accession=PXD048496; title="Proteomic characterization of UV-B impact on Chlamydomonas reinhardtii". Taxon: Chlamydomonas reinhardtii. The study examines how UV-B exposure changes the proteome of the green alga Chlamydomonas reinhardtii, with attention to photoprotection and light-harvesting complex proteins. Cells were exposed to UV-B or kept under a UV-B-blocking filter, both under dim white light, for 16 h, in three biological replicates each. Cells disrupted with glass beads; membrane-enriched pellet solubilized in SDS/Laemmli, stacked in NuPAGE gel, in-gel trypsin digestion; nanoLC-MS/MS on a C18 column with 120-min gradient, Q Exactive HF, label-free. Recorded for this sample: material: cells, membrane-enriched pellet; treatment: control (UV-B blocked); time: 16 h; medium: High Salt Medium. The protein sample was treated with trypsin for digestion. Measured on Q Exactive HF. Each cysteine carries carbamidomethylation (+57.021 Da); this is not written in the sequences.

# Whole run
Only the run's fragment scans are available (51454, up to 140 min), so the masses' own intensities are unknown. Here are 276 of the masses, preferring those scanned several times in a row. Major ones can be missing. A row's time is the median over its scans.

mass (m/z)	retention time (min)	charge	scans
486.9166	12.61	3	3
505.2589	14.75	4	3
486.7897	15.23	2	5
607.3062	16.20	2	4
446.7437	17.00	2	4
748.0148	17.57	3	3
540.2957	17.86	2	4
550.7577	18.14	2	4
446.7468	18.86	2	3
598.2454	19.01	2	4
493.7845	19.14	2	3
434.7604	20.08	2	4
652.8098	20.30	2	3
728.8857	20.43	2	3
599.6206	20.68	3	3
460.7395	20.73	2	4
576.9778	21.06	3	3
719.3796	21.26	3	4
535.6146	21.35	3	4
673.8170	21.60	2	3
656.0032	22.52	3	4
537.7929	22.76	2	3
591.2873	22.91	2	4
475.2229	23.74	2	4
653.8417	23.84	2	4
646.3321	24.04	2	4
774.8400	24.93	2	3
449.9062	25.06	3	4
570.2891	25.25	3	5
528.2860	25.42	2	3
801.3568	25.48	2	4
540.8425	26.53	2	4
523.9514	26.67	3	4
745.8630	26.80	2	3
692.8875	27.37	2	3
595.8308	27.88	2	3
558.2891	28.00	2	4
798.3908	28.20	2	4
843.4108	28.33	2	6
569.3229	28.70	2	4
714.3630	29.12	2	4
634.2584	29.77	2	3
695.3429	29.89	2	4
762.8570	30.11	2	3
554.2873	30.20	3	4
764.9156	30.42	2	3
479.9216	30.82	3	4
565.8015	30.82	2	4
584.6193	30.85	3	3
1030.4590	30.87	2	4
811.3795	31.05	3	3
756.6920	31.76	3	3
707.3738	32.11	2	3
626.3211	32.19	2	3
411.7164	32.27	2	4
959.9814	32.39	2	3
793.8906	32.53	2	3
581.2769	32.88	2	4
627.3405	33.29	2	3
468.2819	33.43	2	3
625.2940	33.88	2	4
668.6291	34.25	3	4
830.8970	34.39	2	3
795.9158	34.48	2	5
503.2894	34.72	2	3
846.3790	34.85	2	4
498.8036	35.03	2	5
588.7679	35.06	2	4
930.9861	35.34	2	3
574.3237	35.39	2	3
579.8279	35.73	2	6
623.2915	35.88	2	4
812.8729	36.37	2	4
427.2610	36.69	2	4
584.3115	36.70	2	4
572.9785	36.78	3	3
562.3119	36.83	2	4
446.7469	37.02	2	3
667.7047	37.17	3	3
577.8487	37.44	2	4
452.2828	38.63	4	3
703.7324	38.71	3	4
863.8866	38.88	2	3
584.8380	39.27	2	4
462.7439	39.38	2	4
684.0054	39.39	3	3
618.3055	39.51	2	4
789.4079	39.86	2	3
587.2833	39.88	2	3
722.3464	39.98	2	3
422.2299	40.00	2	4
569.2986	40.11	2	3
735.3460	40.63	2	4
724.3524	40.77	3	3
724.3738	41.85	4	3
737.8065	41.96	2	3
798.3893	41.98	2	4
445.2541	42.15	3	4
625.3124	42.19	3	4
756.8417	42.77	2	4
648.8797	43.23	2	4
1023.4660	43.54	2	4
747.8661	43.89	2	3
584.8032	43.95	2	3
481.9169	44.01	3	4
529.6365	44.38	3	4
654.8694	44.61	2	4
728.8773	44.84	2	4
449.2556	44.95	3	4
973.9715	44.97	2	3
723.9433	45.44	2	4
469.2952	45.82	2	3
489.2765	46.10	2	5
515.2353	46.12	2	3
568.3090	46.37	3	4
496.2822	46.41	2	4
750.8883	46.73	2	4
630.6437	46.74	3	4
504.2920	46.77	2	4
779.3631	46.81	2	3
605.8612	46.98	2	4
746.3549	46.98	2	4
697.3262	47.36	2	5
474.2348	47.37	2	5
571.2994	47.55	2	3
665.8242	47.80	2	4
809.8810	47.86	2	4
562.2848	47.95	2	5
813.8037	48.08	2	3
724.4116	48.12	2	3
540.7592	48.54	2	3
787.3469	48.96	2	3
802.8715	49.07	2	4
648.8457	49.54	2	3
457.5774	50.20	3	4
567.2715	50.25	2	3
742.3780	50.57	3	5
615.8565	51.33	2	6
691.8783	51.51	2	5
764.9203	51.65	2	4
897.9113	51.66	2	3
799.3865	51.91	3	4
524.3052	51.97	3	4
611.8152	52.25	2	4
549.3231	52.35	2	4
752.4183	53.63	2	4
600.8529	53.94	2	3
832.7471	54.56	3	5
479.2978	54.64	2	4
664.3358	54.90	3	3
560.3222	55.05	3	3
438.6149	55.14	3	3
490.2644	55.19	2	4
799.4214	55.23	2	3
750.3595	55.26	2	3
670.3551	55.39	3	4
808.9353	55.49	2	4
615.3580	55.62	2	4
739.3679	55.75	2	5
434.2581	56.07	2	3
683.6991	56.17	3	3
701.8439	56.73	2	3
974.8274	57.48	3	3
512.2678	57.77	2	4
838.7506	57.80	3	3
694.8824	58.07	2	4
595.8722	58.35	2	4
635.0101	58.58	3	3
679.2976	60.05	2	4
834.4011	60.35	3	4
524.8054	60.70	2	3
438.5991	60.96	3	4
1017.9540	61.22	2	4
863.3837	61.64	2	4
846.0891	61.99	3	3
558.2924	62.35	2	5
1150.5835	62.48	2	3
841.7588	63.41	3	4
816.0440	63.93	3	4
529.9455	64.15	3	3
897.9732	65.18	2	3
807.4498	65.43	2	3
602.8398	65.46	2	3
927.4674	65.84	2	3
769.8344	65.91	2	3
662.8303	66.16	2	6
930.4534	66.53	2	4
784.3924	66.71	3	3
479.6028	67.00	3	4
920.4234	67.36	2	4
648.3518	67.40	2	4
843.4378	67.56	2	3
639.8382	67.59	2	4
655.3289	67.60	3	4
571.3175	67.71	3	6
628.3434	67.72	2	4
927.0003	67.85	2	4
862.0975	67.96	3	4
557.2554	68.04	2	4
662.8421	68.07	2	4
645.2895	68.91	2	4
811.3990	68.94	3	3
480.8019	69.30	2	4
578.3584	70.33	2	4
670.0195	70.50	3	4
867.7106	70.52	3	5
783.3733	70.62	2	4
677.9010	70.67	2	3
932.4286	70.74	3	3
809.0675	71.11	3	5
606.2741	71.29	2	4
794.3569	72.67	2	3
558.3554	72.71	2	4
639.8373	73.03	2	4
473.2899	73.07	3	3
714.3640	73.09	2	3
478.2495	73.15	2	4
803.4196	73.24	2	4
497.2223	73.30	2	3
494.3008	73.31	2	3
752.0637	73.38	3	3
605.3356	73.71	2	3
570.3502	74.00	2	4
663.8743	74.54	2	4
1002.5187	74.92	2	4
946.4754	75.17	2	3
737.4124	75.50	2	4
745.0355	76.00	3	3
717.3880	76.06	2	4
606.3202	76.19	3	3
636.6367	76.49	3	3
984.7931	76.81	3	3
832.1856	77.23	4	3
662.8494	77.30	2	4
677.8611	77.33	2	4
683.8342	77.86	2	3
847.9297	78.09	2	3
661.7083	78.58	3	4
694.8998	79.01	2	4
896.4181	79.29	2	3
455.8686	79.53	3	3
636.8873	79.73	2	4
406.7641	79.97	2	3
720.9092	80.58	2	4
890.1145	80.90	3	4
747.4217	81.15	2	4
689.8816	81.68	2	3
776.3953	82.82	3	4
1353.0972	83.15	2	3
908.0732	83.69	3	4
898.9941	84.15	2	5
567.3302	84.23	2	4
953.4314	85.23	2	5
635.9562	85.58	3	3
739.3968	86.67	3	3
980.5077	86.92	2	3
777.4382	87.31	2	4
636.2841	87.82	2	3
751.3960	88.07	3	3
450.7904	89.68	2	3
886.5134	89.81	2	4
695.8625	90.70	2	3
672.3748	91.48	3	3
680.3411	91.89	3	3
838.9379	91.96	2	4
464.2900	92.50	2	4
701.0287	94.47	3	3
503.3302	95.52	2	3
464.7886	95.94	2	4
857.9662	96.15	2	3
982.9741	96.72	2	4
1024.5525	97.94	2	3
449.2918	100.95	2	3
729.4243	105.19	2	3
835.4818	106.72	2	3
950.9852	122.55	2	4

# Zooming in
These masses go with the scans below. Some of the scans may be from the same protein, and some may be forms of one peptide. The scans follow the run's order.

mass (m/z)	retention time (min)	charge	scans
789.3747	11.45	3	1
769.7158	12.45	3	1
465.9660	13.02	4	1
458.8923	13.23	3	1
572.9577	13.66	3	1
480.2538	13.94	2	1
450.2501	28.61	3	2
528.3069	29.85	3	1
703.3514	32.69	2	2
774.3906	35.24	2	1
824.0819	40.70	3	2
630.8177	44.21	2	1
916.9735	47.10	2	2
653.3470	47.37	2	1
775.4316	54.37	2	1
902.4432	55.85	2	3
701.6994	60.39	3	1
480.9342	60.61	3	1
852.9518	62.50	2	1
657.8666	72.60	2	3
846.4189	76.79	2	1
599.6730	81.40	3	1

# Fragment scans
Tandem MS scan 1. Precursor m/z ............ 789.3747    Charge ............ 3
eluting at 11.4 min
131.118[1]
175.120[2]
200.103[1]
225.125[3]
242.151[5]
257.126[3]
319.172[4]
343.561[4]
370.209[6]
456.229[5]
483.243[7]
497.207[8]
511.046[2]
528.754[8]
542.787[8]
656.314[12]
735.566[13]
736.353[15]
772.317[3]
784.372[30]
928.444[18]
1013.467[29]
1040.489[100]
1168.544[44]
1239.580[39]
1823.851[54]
Matched peaks: 175.120 -> y1 +R, 319.172 -> y3 +GS, 456.229 -> y4 +H, 656.314 -> y6 +AE, 784.372 -> y8 +GA, 1040.489 -> y12, 1168.544 -> y14 +GA, 1239.580 -> y15 +A, 242.151 -> b2 +LQ, 370.209 -> b3 +Q, 225.125 -> b2-NH3, 200.103 -> internal-QA, 257.126 -> internal-QQ
Best match: LQQATEQQEAAGAGAGAGAAEHGSR
How sure: fairly confident
Other contenders: none in contention

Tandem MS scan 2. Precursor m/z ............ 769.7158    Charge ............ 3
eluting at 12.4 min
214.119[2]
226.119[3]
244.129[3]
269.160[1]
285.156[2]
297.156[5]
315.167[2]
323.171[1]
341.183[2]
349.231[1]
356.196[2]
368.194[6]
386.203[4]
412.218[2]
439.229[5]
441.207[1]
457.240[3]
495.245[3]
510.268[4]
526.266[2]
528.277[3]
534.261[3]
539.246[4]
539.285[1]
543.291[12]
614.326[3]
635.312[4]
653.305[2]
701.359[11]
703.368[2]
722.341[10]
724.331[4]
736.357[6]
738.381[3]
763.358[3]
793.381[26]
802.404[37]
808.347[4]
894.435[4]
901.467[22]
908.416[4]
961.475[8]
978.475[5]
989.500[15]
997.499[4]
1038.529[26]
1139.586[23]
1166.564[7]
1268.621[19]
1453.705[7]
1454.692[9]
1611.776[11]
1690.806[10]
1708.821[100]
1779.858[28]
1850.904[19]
Matched peaks: 543.291 -> y5, 614.326 -> y6 +A, 701.359 -> y7 +S, 802.404 -> y8 +T, 901.467 -> y9 +V, 1038.529 -> y10 +H, 1139.586 -> y11 +T, 1268.621 -> y12 +E, 1453.705 -> y14 +GQ, 1611.776 -> y16 +SA, 1708.821 -> y17 +P, 1779.858 -> y18 +A, 1850.904 -> y19 +A, 961.475 -> y20++ +A, 244.129 -> b3 +AAT, 315.167 -> b4 +A, 386.203 -> b5 +A, 457.240 -> b6 +A, 528.277 -> b7 +A, 526.266 -> y5-NH3, 1690.806 -> y17-H2O, 226.119 -> b3-H2O, 297.156 -> b4-H2O, 368.194 -> b5-H2O, 439.229 -> b6-H2O, 510.268 -> b7-H2O, 214.119 -> internal-AAA, 285.156 -> internal-AAAA, 441.207 -> internal-PSAGQ
Best match: AATAAAAAPSAGQETHVTSAPAAER
How sure: confident
Other contenders: none in contention

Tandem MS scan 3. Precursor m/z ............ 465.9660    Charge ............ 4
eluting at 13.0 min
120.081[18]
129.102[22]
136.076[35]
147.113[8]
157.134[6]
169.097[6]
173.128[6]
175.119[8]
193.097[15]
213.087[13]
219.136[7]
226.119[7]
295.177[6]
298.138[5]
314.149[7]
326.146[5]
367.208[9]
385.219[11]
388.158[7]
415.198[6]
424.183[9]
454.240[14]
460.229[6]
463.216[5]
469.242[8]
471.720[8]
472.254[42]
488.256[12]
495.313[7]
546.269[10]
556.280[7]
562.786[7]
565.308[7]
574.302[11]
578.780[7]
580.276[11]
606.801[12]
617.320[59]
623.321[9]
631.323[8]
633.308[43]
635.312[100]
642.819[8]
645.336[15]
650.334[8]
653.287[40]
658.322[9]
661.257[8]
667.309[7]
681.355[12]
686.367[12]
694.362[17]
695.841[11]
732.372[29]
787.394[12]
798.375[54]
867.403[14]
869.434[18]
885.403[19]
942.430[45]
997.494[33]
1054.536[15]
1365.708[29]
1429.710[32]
Matched peaks: 147.113 -> y1 +K, 385.219 -> y3 +HT, 472.254 -> y4 +S, 635.312 -> y5 +Y, 798.375 -> y6 +Y, 885.403 -> y7 +S, 942.430 -> y8 +G, 471.720 -> y8++, 129.102 -> y1-H2O, 367.208 -> y3-H2O, 454.240 -> y4-H2O, 867.403 -> y7-H2O, 653.287 -> b6-H2O, 326.146 -> internal-SHT, 388.158 -> internal-YSH, 120.081 -> immonium F, 136.076 -> immonium Y
Best match: ESDKPNFTGSYYSHTK
How sure: fairly confident
Other contenders: none in contention

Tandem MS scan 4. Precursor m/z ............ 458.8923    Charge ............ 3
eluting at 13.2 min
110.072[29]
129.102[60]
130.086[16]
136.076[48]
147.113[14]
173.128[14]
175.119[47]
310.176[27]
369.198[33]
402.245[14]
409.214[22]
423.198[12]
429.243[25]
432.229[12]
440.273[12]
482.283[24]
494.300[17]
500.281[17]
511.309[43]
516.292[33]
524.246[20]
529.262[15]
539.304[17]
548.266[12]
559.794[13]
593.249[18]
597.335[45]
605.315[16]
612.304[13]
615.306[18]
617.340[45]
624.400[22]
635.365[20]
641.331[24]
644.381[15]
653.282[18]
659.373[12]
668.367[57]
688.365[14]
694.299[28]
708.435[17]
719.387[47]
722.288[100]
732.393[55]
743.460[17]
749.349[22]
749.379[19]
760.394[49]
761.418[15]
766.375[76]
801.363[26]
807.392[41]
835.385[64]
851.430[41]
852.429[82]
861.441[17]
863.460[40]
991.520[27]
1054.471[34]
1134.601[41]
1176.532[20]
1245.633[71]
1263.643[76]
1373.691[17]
Matched peaks: 175.119 -> y1 +R, 409.214 -> y3 +AY, 524.246 -> y4 +D, 653.282 -> y5 +E, 766.375 -> y6 +L, 991.520 -> y8 +PK, 851.430 -> b8, 749.349 -> y6-NH3, 136.076 -> immonium Y
Best match: GPNDPKLEDAYR
How sure: confident
Other contenders: none in contention

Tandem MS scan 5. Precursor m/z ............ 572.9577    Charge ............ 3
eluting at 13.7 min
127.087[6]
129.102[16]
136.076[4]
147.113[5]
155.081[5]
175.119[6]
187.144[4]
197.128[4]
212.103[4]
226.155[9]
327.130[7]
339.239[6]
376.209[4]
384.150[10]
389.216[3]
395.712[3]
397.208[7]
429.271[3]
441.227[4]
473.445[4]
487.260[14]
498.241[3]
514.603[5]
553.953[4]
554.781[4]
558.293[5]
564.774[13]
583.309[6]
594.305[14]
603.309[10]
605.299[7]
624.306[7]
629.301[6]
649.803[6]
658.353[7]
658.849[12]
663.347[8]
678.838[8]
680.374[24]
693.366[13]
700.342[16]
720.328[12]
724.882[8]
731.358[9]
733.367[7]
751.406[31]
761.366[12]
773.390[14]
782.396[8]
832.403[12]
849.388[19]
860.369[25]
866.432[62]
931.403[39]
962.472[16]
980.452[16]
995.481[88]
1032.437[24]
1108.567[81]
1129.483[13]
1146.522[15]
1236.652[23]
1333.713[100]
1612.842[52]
Against scan 4, the neutral mass is about 342.20 Da heavier. Shifted by that mass: that scan's y3 to 751.406 (y6 here), y4 to 866.432 (y7 here), y5 to 995.481 (y8 here), y6 to 1108.567 (y9 here), y8 to 1333.713 (y11 here).
Matched peaks: 147.113 -> y1 +K, 680.374 -> y5, 751.406 -> y6 +A, 376.209 -> y6++, 866.432 -> y7 +D, 995.481 -> y8 +E, 498.241 -> y8++, 1108.567 -> y9 +L, 554.781 -> y9++, 1236.652 -> y10 +K, 1333.713 -> y11 +P, 724.882 -> y12++ +D, 155.081 -> b2 +GP, 384.150 -> b4 +ND, 678.838 -> b12++, 129.102 -> y1-H2O, 663.347 -> y5-NH3, 658.353 -> y11-H2O++, 658.849 -> y11-NH3++, 773.390 -> y13-NH3++, 127.087 -> a2, 212.103 -> internal-PN, 226.155 -> internal-PK, 327.130 -> internal-PND, 339.239 -> internal-PKL, 583.309 -> internal-PKLED, 136.076 -> immonium Y
Best match: GPNDPKLEDAYRVDK
How sure: confident
Other contenders: none in contention

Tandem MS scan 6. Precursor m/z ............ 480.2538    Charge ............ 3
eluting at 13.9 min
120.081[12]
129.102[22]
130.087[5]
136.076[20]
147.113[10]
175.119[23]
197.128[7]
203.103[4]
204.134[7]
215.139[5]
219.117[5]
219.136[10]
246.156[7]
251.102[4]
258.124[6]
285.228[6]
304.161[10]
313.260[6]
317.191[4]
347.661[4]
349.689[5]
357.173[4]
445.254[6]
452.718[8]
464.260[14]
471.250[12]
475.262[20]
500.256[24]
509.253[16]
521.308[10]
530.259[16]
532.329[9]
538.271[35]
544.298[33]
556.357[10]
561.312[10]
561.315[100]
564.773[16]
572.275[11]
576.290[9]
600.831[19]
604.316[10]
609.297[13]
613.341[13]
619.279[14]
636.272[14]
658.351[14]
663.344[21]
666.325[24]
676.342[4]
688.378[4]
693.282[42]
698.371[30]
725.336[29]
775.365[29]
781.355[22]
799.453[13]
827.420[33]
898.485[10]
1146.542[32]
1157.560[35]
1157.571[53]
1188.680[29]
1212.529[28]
Matched peaks: 175.119 -> y1 +R, 246.156 -> y2 +A, 317.191 -> y3 +A, 464.260 -> y4 +F, 561.315 -> y5 +P, 698.371 -> y6 +H, 349.689 -> y6++, 827.420 -> y7 +E, 500.256 -> y9++ +TA, 1157.571 -> y11 +GT, 663.344 -> y13++ +AP, 544.298 -> y5-NH3, 120.081 -> immonium F
Best match: LAPGTTAEHPFAAR
How sure: confident
Other contenders: none in contention

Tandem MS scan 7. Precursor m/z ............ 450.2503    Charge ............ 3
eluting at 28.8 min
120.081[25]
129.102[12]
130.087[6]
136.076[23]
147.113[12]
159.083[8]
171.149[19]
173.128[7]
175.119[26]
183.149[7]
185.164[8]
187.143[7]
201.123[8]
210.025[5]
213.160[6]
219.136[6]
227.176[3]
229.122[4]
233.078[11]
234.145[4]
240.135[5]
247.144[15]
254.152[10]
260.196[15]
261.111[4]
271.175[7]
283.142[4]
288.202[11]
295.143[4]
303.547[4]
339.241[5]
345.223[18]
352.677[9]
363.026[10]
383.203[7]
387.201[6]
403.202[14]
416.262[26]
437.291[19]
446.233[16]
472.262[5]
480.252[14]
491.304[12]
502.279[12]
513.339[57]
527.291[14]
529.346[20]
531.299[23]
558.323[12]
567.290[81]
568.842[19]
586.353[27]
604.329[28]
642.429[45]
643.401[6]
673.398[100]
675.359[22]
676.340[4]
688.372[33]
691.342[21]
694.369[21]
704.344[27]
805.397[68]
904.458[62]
Matched peaks: 175.119 -> y1 +R, 480.252 -> y4 +GFT, 567.290 -> y5 +S, 704.344 -> y6 +H, 352.677 -> y6++, 805.397 -> y7 +T, 403.202 -> y7++, 904.458 -> y8 +V, 502.279 -> y9++ +V, 171.149 -> a2, 120.081 -> immonium F
Best match: VVFVVTHSGFTR
How sure: confident
Other contenders: none in contention

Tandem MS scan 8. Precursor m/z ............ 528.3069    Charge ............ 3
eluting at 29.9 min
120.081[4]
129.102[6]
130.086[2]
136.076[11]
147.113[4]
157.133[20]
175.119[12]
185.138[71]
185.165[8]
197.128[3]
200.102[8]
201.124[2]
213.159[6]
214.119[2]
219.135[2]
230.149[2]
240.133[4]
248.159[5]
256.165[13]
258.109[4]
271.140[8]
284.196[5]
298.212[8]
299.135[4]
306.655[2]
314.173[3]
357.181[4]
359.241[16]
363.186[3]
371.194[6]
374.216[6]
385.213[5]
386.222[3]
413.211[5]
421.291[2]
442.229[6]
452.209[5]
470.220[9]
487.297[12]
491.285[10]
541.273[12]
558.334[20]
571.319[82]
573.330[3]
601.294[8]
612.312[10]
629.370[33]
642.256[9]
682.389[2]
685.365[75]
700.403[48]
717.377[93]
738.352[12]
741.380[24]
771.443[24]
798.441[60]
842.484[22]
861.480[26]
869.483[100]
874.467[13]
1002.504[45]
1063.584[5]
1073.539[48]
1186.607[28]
Matched peaks: 147.113 -> y1 +K, 248.159 -> y2 +T, 363.186 -> y3 +D, 491.285 -> y4 +K, 717.377 -> y6 +PE, 1002.504 -> y9 +EGV, 1073.539 -> y10 +A, 213.159 -> b2 +VI, 284.196 -> b3 +A, 129.102 -> y1-H2O, 130.086 -> y1-NH3, 230.149 -> y2-H2O, 798.441 -> y7-H2O, 185.165 -> a2, 258.109 -> internal-AEG, 298.212 -> internal-IAI, 314.173 -> internal-IAE, 371.194 -> internal-IAEG, 470.220 -> internal-PEKD
Best match: VIAIIAEGVPEKDTK
How sure: confident
Other contenders: none in contention
Likely also present: ALALNPDLAR (2+), giving 175.119 -> y1, 256.165 -> b3, 359.241 -> y3, 571.319 -> y5, 685.365 -> y6, 869.483 -> y8

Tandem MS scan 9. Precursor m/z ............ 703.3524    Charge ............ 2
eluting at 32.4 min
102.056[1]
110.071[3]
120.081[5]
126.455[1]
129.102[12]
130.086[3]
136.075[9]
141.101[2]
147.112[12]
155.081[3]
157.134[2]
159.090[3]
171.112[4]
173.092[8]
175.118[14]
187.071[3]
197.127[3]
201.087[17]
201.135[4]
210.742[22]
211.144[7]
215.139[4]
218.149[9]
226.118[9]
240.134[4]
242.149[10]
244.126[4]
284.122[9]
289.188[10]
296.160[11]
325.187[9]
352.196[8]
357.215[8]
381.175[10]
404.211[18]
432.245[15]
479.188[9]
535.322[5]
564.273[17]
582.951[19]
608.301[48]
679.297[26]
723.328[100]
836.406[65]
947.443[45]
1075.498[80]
Matched peaks: 147.112 -> y1 +K, 218.149 -> y2 +A, 289.188 -> y3 +A, 404.211 -> y4 +D, 608.301 -> y6 +GF, 723.328 -> y7 +D, 836.406 -> y8 +L, 201.087 -> b2 +EA, 129.102 -> y1-H2O, 130.086 -> y1-NH3, 947.443 -> y9-NH3, 1075.498 -> y10-NH3, 296.160 -> b3-H2O, 102.056 -> a1, 173.092 -> a2, 187.071 -> internal-DA, 242.149 -> internal-IQ, 120.081 -> immonium F
Best match: EAIQQLDGFDAAK
How sure: confident
Other contenders: none in contention

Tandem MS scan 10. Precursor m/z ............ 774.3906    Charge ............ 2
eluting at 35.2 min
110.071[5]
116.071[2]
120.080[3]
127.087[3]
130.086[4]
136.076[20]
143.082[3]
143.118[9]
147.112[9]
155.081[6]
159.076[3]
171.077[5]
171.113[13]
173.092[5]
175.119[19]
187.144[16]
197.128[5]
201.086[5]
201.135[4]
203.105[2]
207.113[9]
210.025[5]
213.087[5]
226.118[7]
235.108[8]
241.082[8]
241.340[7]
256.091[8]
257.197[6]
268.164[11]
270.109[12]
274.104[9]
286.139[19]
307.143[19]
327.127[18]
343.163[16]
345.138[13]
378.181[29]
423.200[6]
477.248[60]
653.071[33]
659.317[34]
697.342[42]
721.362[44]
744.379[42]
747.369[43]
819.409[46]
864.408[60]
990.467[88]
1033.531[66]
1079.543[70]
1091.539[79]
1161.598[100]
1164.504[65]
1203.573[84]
Matched peaks: 147.112 -> y1 +K, 307.143 -> y2 +C, 378.181 -> y3 +A, 477.248 -> y4 +V, 819.409 -> y7 +DNI, 1033.531 -> y9 +TL, 1161.598 -> y11 +AG, 171.113 -> b2 +IG, 286.139 -> b3 +D, 130.086 -> y1-NH3, 143.118 -> a2, 256.091 -> internal-GDT-H2O, 274.104 -> internal-GDT, 343.163 -> internal-LDN, 345.138 -> internal-GDTA
Best match: IGDTAGTLDNIVACK
How sure: confident
Other contenders: none in contention

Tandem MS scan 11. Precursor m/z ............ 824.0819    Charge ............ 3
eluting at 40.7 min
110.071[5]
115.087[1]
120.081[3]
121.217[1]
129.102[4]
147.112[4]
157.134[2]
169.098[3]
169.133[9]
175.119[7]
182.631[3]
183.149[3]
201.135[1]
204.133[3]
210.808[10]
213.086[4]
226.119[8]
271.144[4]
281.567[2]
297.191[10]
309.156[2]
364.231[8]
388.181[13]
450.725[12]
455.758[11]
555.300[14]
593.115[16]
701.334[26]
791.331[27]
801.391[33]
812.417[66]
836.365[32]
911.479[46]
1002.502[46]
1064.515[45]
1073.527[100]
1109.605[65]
Matched peaks: 175.119 -> y1 +R, 812.417 -> y7, 911.479 -> y8 +V, 1109.605 -> y10 +PT, 555.300 -> y10++, 226.119 -> b3 +AGP, 1064.515 -> y20-NH3++, 110.071 -> immonium H
Best match: AGPVPDGHLNSDLSPTVCHIGLGR isolated at M+1
How sure: tentative
Other contenders: AGPVPDGHLN(+0.98)SDLSPTVCHIGLGR, doubtful

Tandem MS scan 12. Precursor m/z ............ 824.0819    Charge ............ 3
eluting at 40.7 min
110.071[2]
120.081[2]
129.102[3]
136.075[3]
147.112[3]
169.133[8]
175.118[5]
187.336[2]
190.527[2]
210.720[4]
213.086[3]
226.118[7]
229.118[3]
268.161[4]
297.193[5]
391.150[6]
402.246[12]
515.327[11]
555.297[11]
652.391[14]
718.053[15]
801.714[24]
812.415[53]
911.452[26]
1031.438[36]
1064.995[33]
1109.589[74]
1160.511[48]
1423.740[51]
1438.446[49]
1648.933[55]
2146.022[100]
Matched peaks: 175.118 -> y1 +R, 402.246 -> y4 +GLG, 515.327 -> y5 +I, 652.391 -> y6 +H, 812.415 -> y7 +C, 1109.589 -> y10 +PTV, 555.297 -> y10++, 226.118 -> b3 +AGP, 1160.511 -> b12, 110.071 -> immonium H
Best match: AGPVPDGHLNSDLSPTVCHIGLGR isolated at M+1
How sure: fairly confident
Other contenders: none in contention

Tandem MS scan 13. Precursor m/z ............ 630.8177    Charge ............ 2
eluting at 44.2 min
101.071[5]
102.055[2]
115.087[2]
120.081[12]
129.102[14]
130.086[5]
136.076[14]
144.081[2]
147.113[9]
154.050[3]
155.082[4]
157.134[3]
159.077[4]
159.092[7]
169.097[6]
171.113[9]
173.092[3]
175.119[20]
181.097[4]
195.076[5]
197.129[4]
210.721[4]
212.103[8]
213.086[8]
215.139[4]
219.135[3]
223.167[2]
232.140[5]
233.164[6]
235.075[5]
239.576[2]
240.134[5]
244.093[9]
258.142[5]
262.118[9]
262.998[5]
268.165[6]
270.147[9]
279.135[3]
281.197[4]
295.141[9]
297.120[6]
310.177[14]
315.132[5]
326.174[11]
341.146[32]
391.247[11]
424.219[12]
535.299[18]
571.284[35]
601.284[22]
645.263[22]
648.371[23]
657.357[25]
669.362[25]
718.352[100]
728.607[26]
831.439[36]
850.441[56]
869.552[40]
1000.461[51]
Matched peaks: 147.113 -> y1 +K, 310.177 -> y2 +Y, 424.219 -> y3 +N, 571.284 -> y4 +F, 718.352 -> y5 +F, 831.439 -> y6 +I, 129.102 -> y1-H2O, 130.086 -> y1-NH3, 213.086 -> b2-H2O, 341.146 -> b3-H2O, 102.055 -> a1, 101.071 -> immonium Q, 120.081 -> immonium F, 136.076 -> immonium Y
Best match: ETQAIFFNYK
How sure: confident
Other contenders: none in contention

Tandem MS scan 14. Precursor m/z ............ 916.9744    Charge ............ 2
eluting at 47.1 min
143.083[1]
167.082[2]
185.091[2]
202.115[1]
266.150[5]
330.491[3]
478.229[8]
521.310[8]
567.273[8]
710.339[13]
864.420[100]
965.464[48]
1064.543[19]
Matched peaks: 710.339 -> y7, 864.420 -> y9 +PG, 965.464 -> y10 +T, 1064.543 -> y11 +V, 567.273 -> b6-H2O, 143.083 -> internal-AA, 167.082 -> internal-PS-H2O, 185.091 -> internal-PS
Best match: ETPSVAALVTPGSSGGFQK
How sure: tentative
Other contenders: none in contention

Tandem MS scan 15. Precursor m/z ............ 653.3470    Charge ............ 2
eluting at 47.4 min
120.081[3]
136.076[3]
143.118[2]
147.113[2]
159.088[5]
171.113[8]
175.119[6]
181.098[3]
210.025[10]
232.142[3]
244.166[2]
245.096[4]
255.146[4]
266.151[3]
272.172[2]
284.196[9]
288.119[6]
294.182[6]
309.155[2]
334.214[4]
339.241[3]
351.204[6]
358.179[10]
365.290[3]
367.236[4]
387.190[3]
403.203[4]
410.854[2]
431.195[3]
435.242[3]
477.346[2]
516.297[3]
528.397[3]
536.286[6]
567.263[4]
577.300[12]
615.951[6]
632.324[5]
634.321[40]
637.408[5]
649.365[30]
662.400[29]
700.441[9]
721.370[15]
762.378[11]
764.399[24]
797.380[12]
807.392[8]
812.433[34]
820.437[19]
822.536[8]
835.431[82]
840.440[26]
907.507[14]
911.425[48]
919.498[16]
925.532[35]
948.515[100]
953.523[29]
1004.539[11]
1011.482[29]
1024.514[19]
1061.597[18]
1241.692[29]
Matched peaks: 175.119 -> y1 +R, 272.172 -> y2 +P, 435.242 -> y3 +Y, 536.286 -> y4 +T, 649.365 -> y5 +L, 764.399 -> y6 +D, 835.431 -> y7 +A, 948.515 -> y8 +I, 1061.597 -> y9 +I, 245.096 -> b2 +M(+15.99)P, 358.179 -> b3 +I, 255.146 -> y2-NH3, 181.098 -> b2-CH4SO, 294.182 -> b3-CH4SO, 136.076 -> immonium Y
Best match: M(+15.99)PIIADLTYPR
How sure: confident
Other contenders: none in contention

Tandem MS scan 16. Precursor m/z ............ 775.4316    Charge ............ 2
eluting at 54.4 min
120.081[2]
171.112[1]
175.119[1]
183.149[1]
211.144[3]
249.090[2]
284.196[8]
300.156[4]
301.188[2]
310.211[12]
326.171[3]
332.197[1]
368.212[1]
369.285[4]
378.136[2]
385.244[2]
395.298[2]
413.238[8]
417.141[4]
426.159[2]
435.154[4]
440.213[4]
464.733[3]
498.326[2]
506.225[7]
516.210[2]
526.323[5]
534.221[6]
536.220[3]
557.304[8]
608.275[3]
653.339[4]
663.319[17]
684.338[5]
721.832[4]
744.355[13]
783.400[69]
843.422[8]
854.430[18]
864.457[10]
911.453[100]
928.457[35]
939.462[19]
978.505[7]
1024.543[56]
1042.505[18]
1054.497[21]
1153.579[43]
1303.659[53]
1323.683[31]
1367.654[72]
Matched peaks: 301.188 -> y3 +GPK, 557.304 -> y6 +AGQ, 783.400 -> y8 +PE, 854.430 -> y9 +A, 911.453 -> y10 +G, 1024.543 -> y11 +I, 1153.579 -> y12 +E, 1323.683 -> y14 +GL, 284.196 -> b3 +LLG, 526.323 -> b5 +LE, 653.339 -> y14-H2O++, 498.326 -> a5, 171.112 -> internal-LG, 300.156 -> internal-GLE, 413.238 -> internal-LGLE
Best match: LLGLEIGAPEAGQGPK
How sure: confident
Other contenders: none in contention
Likely also present: M(+15.99)TEGVPLVIPEVNPEAM(+15.99)SHIK (3+), giving 249.090 -> b2, 378.136 -> b3, 435.154 -> b4, 534.221 -> b5, 744.355 -> b7, 843.422 -> b8, 928.457 -> y8, 1367.654 -> y12

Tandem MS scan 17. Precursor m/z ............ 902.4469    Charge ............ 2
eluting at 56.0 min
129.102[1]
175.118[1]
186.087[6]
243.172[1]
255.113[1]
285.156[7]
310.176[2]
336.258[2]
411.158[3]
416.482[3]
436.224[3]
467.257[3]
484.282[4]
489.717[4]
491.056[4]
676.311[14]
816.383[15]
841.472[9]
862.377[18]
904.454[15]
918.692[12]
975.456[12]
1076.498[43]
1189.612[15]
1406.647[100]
Matched peaks: 175.118 -> y1 +R, 676.311 -> y5, 862.377 -> y7 +AD, 975.456 -> y8 +L, 1076.498 -> y9 +T, 1189.612 -> y10 +L, 1406.647 -> y12 +GC, 186.087 -> b2 +AN, 285.156 -> b3 +V
Best match: ANVIGCLTLADVCNQR
How sure: confident
Other contenders: none in contention

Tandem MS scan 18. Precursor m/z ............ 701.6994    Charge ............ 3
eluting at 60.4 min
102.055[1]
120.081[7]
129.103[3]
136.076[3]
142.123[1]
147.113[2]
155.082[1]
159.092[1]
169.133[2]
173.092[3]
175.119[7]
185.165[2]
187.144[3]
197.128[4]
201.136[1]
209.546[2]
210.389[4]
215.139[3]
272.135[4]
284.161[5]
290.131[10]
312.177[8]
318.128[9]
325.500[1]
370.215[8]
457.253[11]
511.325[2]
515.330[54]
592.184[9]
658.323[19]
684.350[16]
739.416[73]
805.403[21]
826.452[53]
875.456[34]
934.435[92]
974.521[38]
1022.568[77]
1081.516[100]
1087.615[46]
Matched peaks: 175.119 -> y1 +R, 457.253 -> y4 +PGQ, 739.416 -> y7 +PGK, 370.215 -> y7++, 826.452 -> y8 +S, 1022.568 -> y10 +PV, 658.323 -> b5, 805.403 -> b6 +F, 934.435 -> b7 +E, 1081.516 -> b8 +F, 102.055 -> a1, 155.082 -> internal-PG, 169.133 -> internal-PV-CO, 197.128 -> internal-PV, 284.161 -> internal-PVS, 120.081 -> immonium F
Best match: (+27.99)-TRFPQFEFPVSPGKPGQR
How sure: doubtful
Other contenders: none in contention

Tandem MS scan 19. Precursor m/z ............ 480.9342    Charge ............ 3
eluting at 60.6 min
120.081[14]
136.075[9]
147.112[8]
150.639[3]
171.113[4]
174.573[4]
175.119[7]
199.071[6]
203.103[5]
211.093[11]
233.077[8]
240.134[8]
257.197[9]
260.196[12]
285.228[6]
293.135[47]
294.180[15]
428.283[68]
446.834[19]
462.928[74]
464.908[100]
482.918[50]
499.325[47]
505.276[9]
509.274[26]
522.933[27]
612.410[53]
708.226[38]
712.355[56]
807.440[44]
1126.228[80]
Matched peaks: no ion series assigned
Best match: none found

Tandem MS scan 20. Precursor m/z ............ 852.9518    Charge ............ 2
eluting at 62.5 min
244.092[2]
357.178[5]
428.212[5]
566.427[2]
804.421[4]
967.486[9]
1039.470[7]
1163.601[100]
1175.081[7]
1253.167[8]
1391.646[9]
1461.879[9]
Matched peaks: 804.421 -> y8, 967.486 -> y9 +Y, 1163.601 -> y11 +PV, 244.092 -> b2 +NE, 357.178 -> b3 +I, 428.212 -> b4 +A
Best match: NEIAIPVYGSIAEATR isolated at M+1
How sure: fairly confident
Other contenders: none in contention

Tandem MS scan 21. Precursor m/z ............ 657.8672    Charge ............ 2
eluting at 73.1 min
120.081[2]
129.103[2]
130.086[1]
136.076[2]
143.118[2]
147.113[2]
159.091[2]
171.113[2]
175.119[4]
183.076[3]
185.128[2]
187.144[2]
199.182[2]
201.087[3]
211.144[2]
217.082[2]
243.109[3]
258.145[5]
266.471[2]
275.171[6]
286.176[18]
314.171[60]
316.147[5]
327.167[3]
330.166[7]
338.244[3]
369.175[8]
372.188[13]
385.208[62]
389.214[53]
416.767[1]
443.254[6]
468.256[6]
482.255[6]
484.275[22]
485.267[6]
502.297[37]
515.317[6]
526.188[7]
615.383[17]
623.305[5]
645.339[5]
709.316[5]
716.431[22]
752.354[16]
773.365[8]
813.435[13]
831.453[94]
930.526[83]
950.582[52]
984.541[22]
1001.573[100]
Matched peaks: no ion series assigned
Best match: unknown

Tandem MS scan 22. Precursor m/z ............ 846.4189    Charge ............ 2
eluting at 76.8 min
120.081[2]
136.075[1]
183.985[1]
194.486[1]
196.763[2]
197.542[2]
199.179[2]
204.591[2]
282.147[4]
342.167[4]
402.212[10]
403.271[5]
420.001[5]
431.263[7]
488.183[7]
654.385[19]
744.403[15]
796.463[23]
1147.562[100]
Matched peaks: no ion series assigned
Best match: unknown

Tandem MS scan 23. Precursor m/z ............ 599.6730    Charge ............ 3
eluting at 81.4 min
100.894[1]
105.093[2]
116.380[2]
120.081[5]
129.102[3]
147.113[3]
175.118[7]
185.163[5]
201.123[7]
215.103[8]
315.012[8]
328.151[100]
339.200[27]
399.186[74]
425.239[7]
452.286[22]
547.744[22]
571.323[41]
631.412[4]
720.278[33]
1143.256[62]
Matched peaks: no ion series assigned
Best match: unassigned

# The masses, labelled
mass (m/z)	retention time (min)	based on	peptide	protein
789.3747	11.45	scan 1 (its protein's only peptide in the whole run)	LQQATEQQEAAGAGAGAGAAEHGSR	Uncharacterized protein (A0A2K3DG04) (rests on one peptide)
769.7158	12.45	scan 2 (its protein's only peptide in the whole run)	AATAAAAAPSAGQETHVTSAPAAER	SPX domain-containing protein (A0A2K3DJJ4) (rests on one peptide)
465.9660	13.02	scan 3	ESDKPNFTGSYYSHTK	EZY22
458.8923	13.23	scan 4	GPNDPKLEDAYR	CrCDPK1
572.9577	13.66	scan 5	GPNDPKLEDAYRVDK	CrCDPK1
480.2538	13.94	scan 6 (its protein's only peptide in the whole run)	LAPGTTAEHPFAAR	Antiviral helicase (A0A2K3D8T8) (rests on one peptide)
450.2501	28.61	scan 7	VVFVVTHSGFTR	Phosphoglycerate mutase (A0A2K3DQE1)
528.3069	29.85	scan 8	VIAIIAEGVPEKDTK	ATP citrate synthase (A0A2K3E135)
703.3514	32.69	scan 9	EAIQQLDGFDAAK	Uncharacterized protein (A8JHU6)
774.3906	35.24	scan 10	IGDTAGTLDNIVACK	ATP citrate synthase (A0A2K3E135)
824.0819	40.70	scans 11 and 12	AGPVPDGHLNSDLSPTVCHIGLGR isolated at M+1	glutaredoxin-dependent peroxiredoxin (A8I7V2)
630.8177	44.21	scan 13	ETQAIFFNYK	ATP citrate synthase (A0A2K3E135)
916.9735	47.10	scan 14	ETPSVAALVTPGSSGGFQK (uncertain)	ATP citrate synthase (A0A2K3E135), if the peptide is right
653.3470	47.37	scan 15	M(+15.99)PIIADLTYPR	EZY22
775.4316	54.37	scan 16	LLGLEIGAPEAGQGPK	glutaredoxin-dependent peroxiredoxin (A8I7V2)
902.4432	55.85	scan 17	ANVIGCLTLADVCNQR	EZY22
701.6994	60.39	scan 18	(+27.99)-TRFPQFEFPVSPGKPGQR (only a guess)	Phosphoglycerate mutase (A0A2K3DQE1), if the peptide is right
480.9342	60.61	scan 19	not assigned	-
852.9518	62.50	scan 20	NEIAIPVYGSIAEATR isolated at M+1	ATP citrate synthase (A0A2K3E135)
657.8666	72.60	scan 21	not assigned	-
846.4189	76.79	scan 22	not assigned	-
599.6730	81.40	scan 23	not assigned	-

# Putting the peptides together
- Scans 3, 15 and 17: 3 peptides of NAD-dependent epimerase/dehydratase (EZY22, A2PZD2). These scans cover residues 88-103, 132-147 and 167-177 of its 310 residues.
- Scans 4 and 5: 2 peptides of Calcium-dependent protein kinase (CrCDPK1, A8IHF4). These scans cover residues 17-31 of its 484 residues.
- Scans 8, 10, 13 and 20: 4 peptides of ATP citrate synthase (CHLRE_02g088600v5, A0A2K3E135). These scans cover residues 9-18, 59-74, 106-120 and 149-163 of its 608 residues. Scan 14 may belong here too.
- Scans 12 and 16: 2 peptides of glutaredoxin-dependent peroxiredoxin (CHLRE_02g080900v5, A8I7V2). These scans cover residues 40-63 and 165-180 of its 226 residues. Scan 11 may belong here too.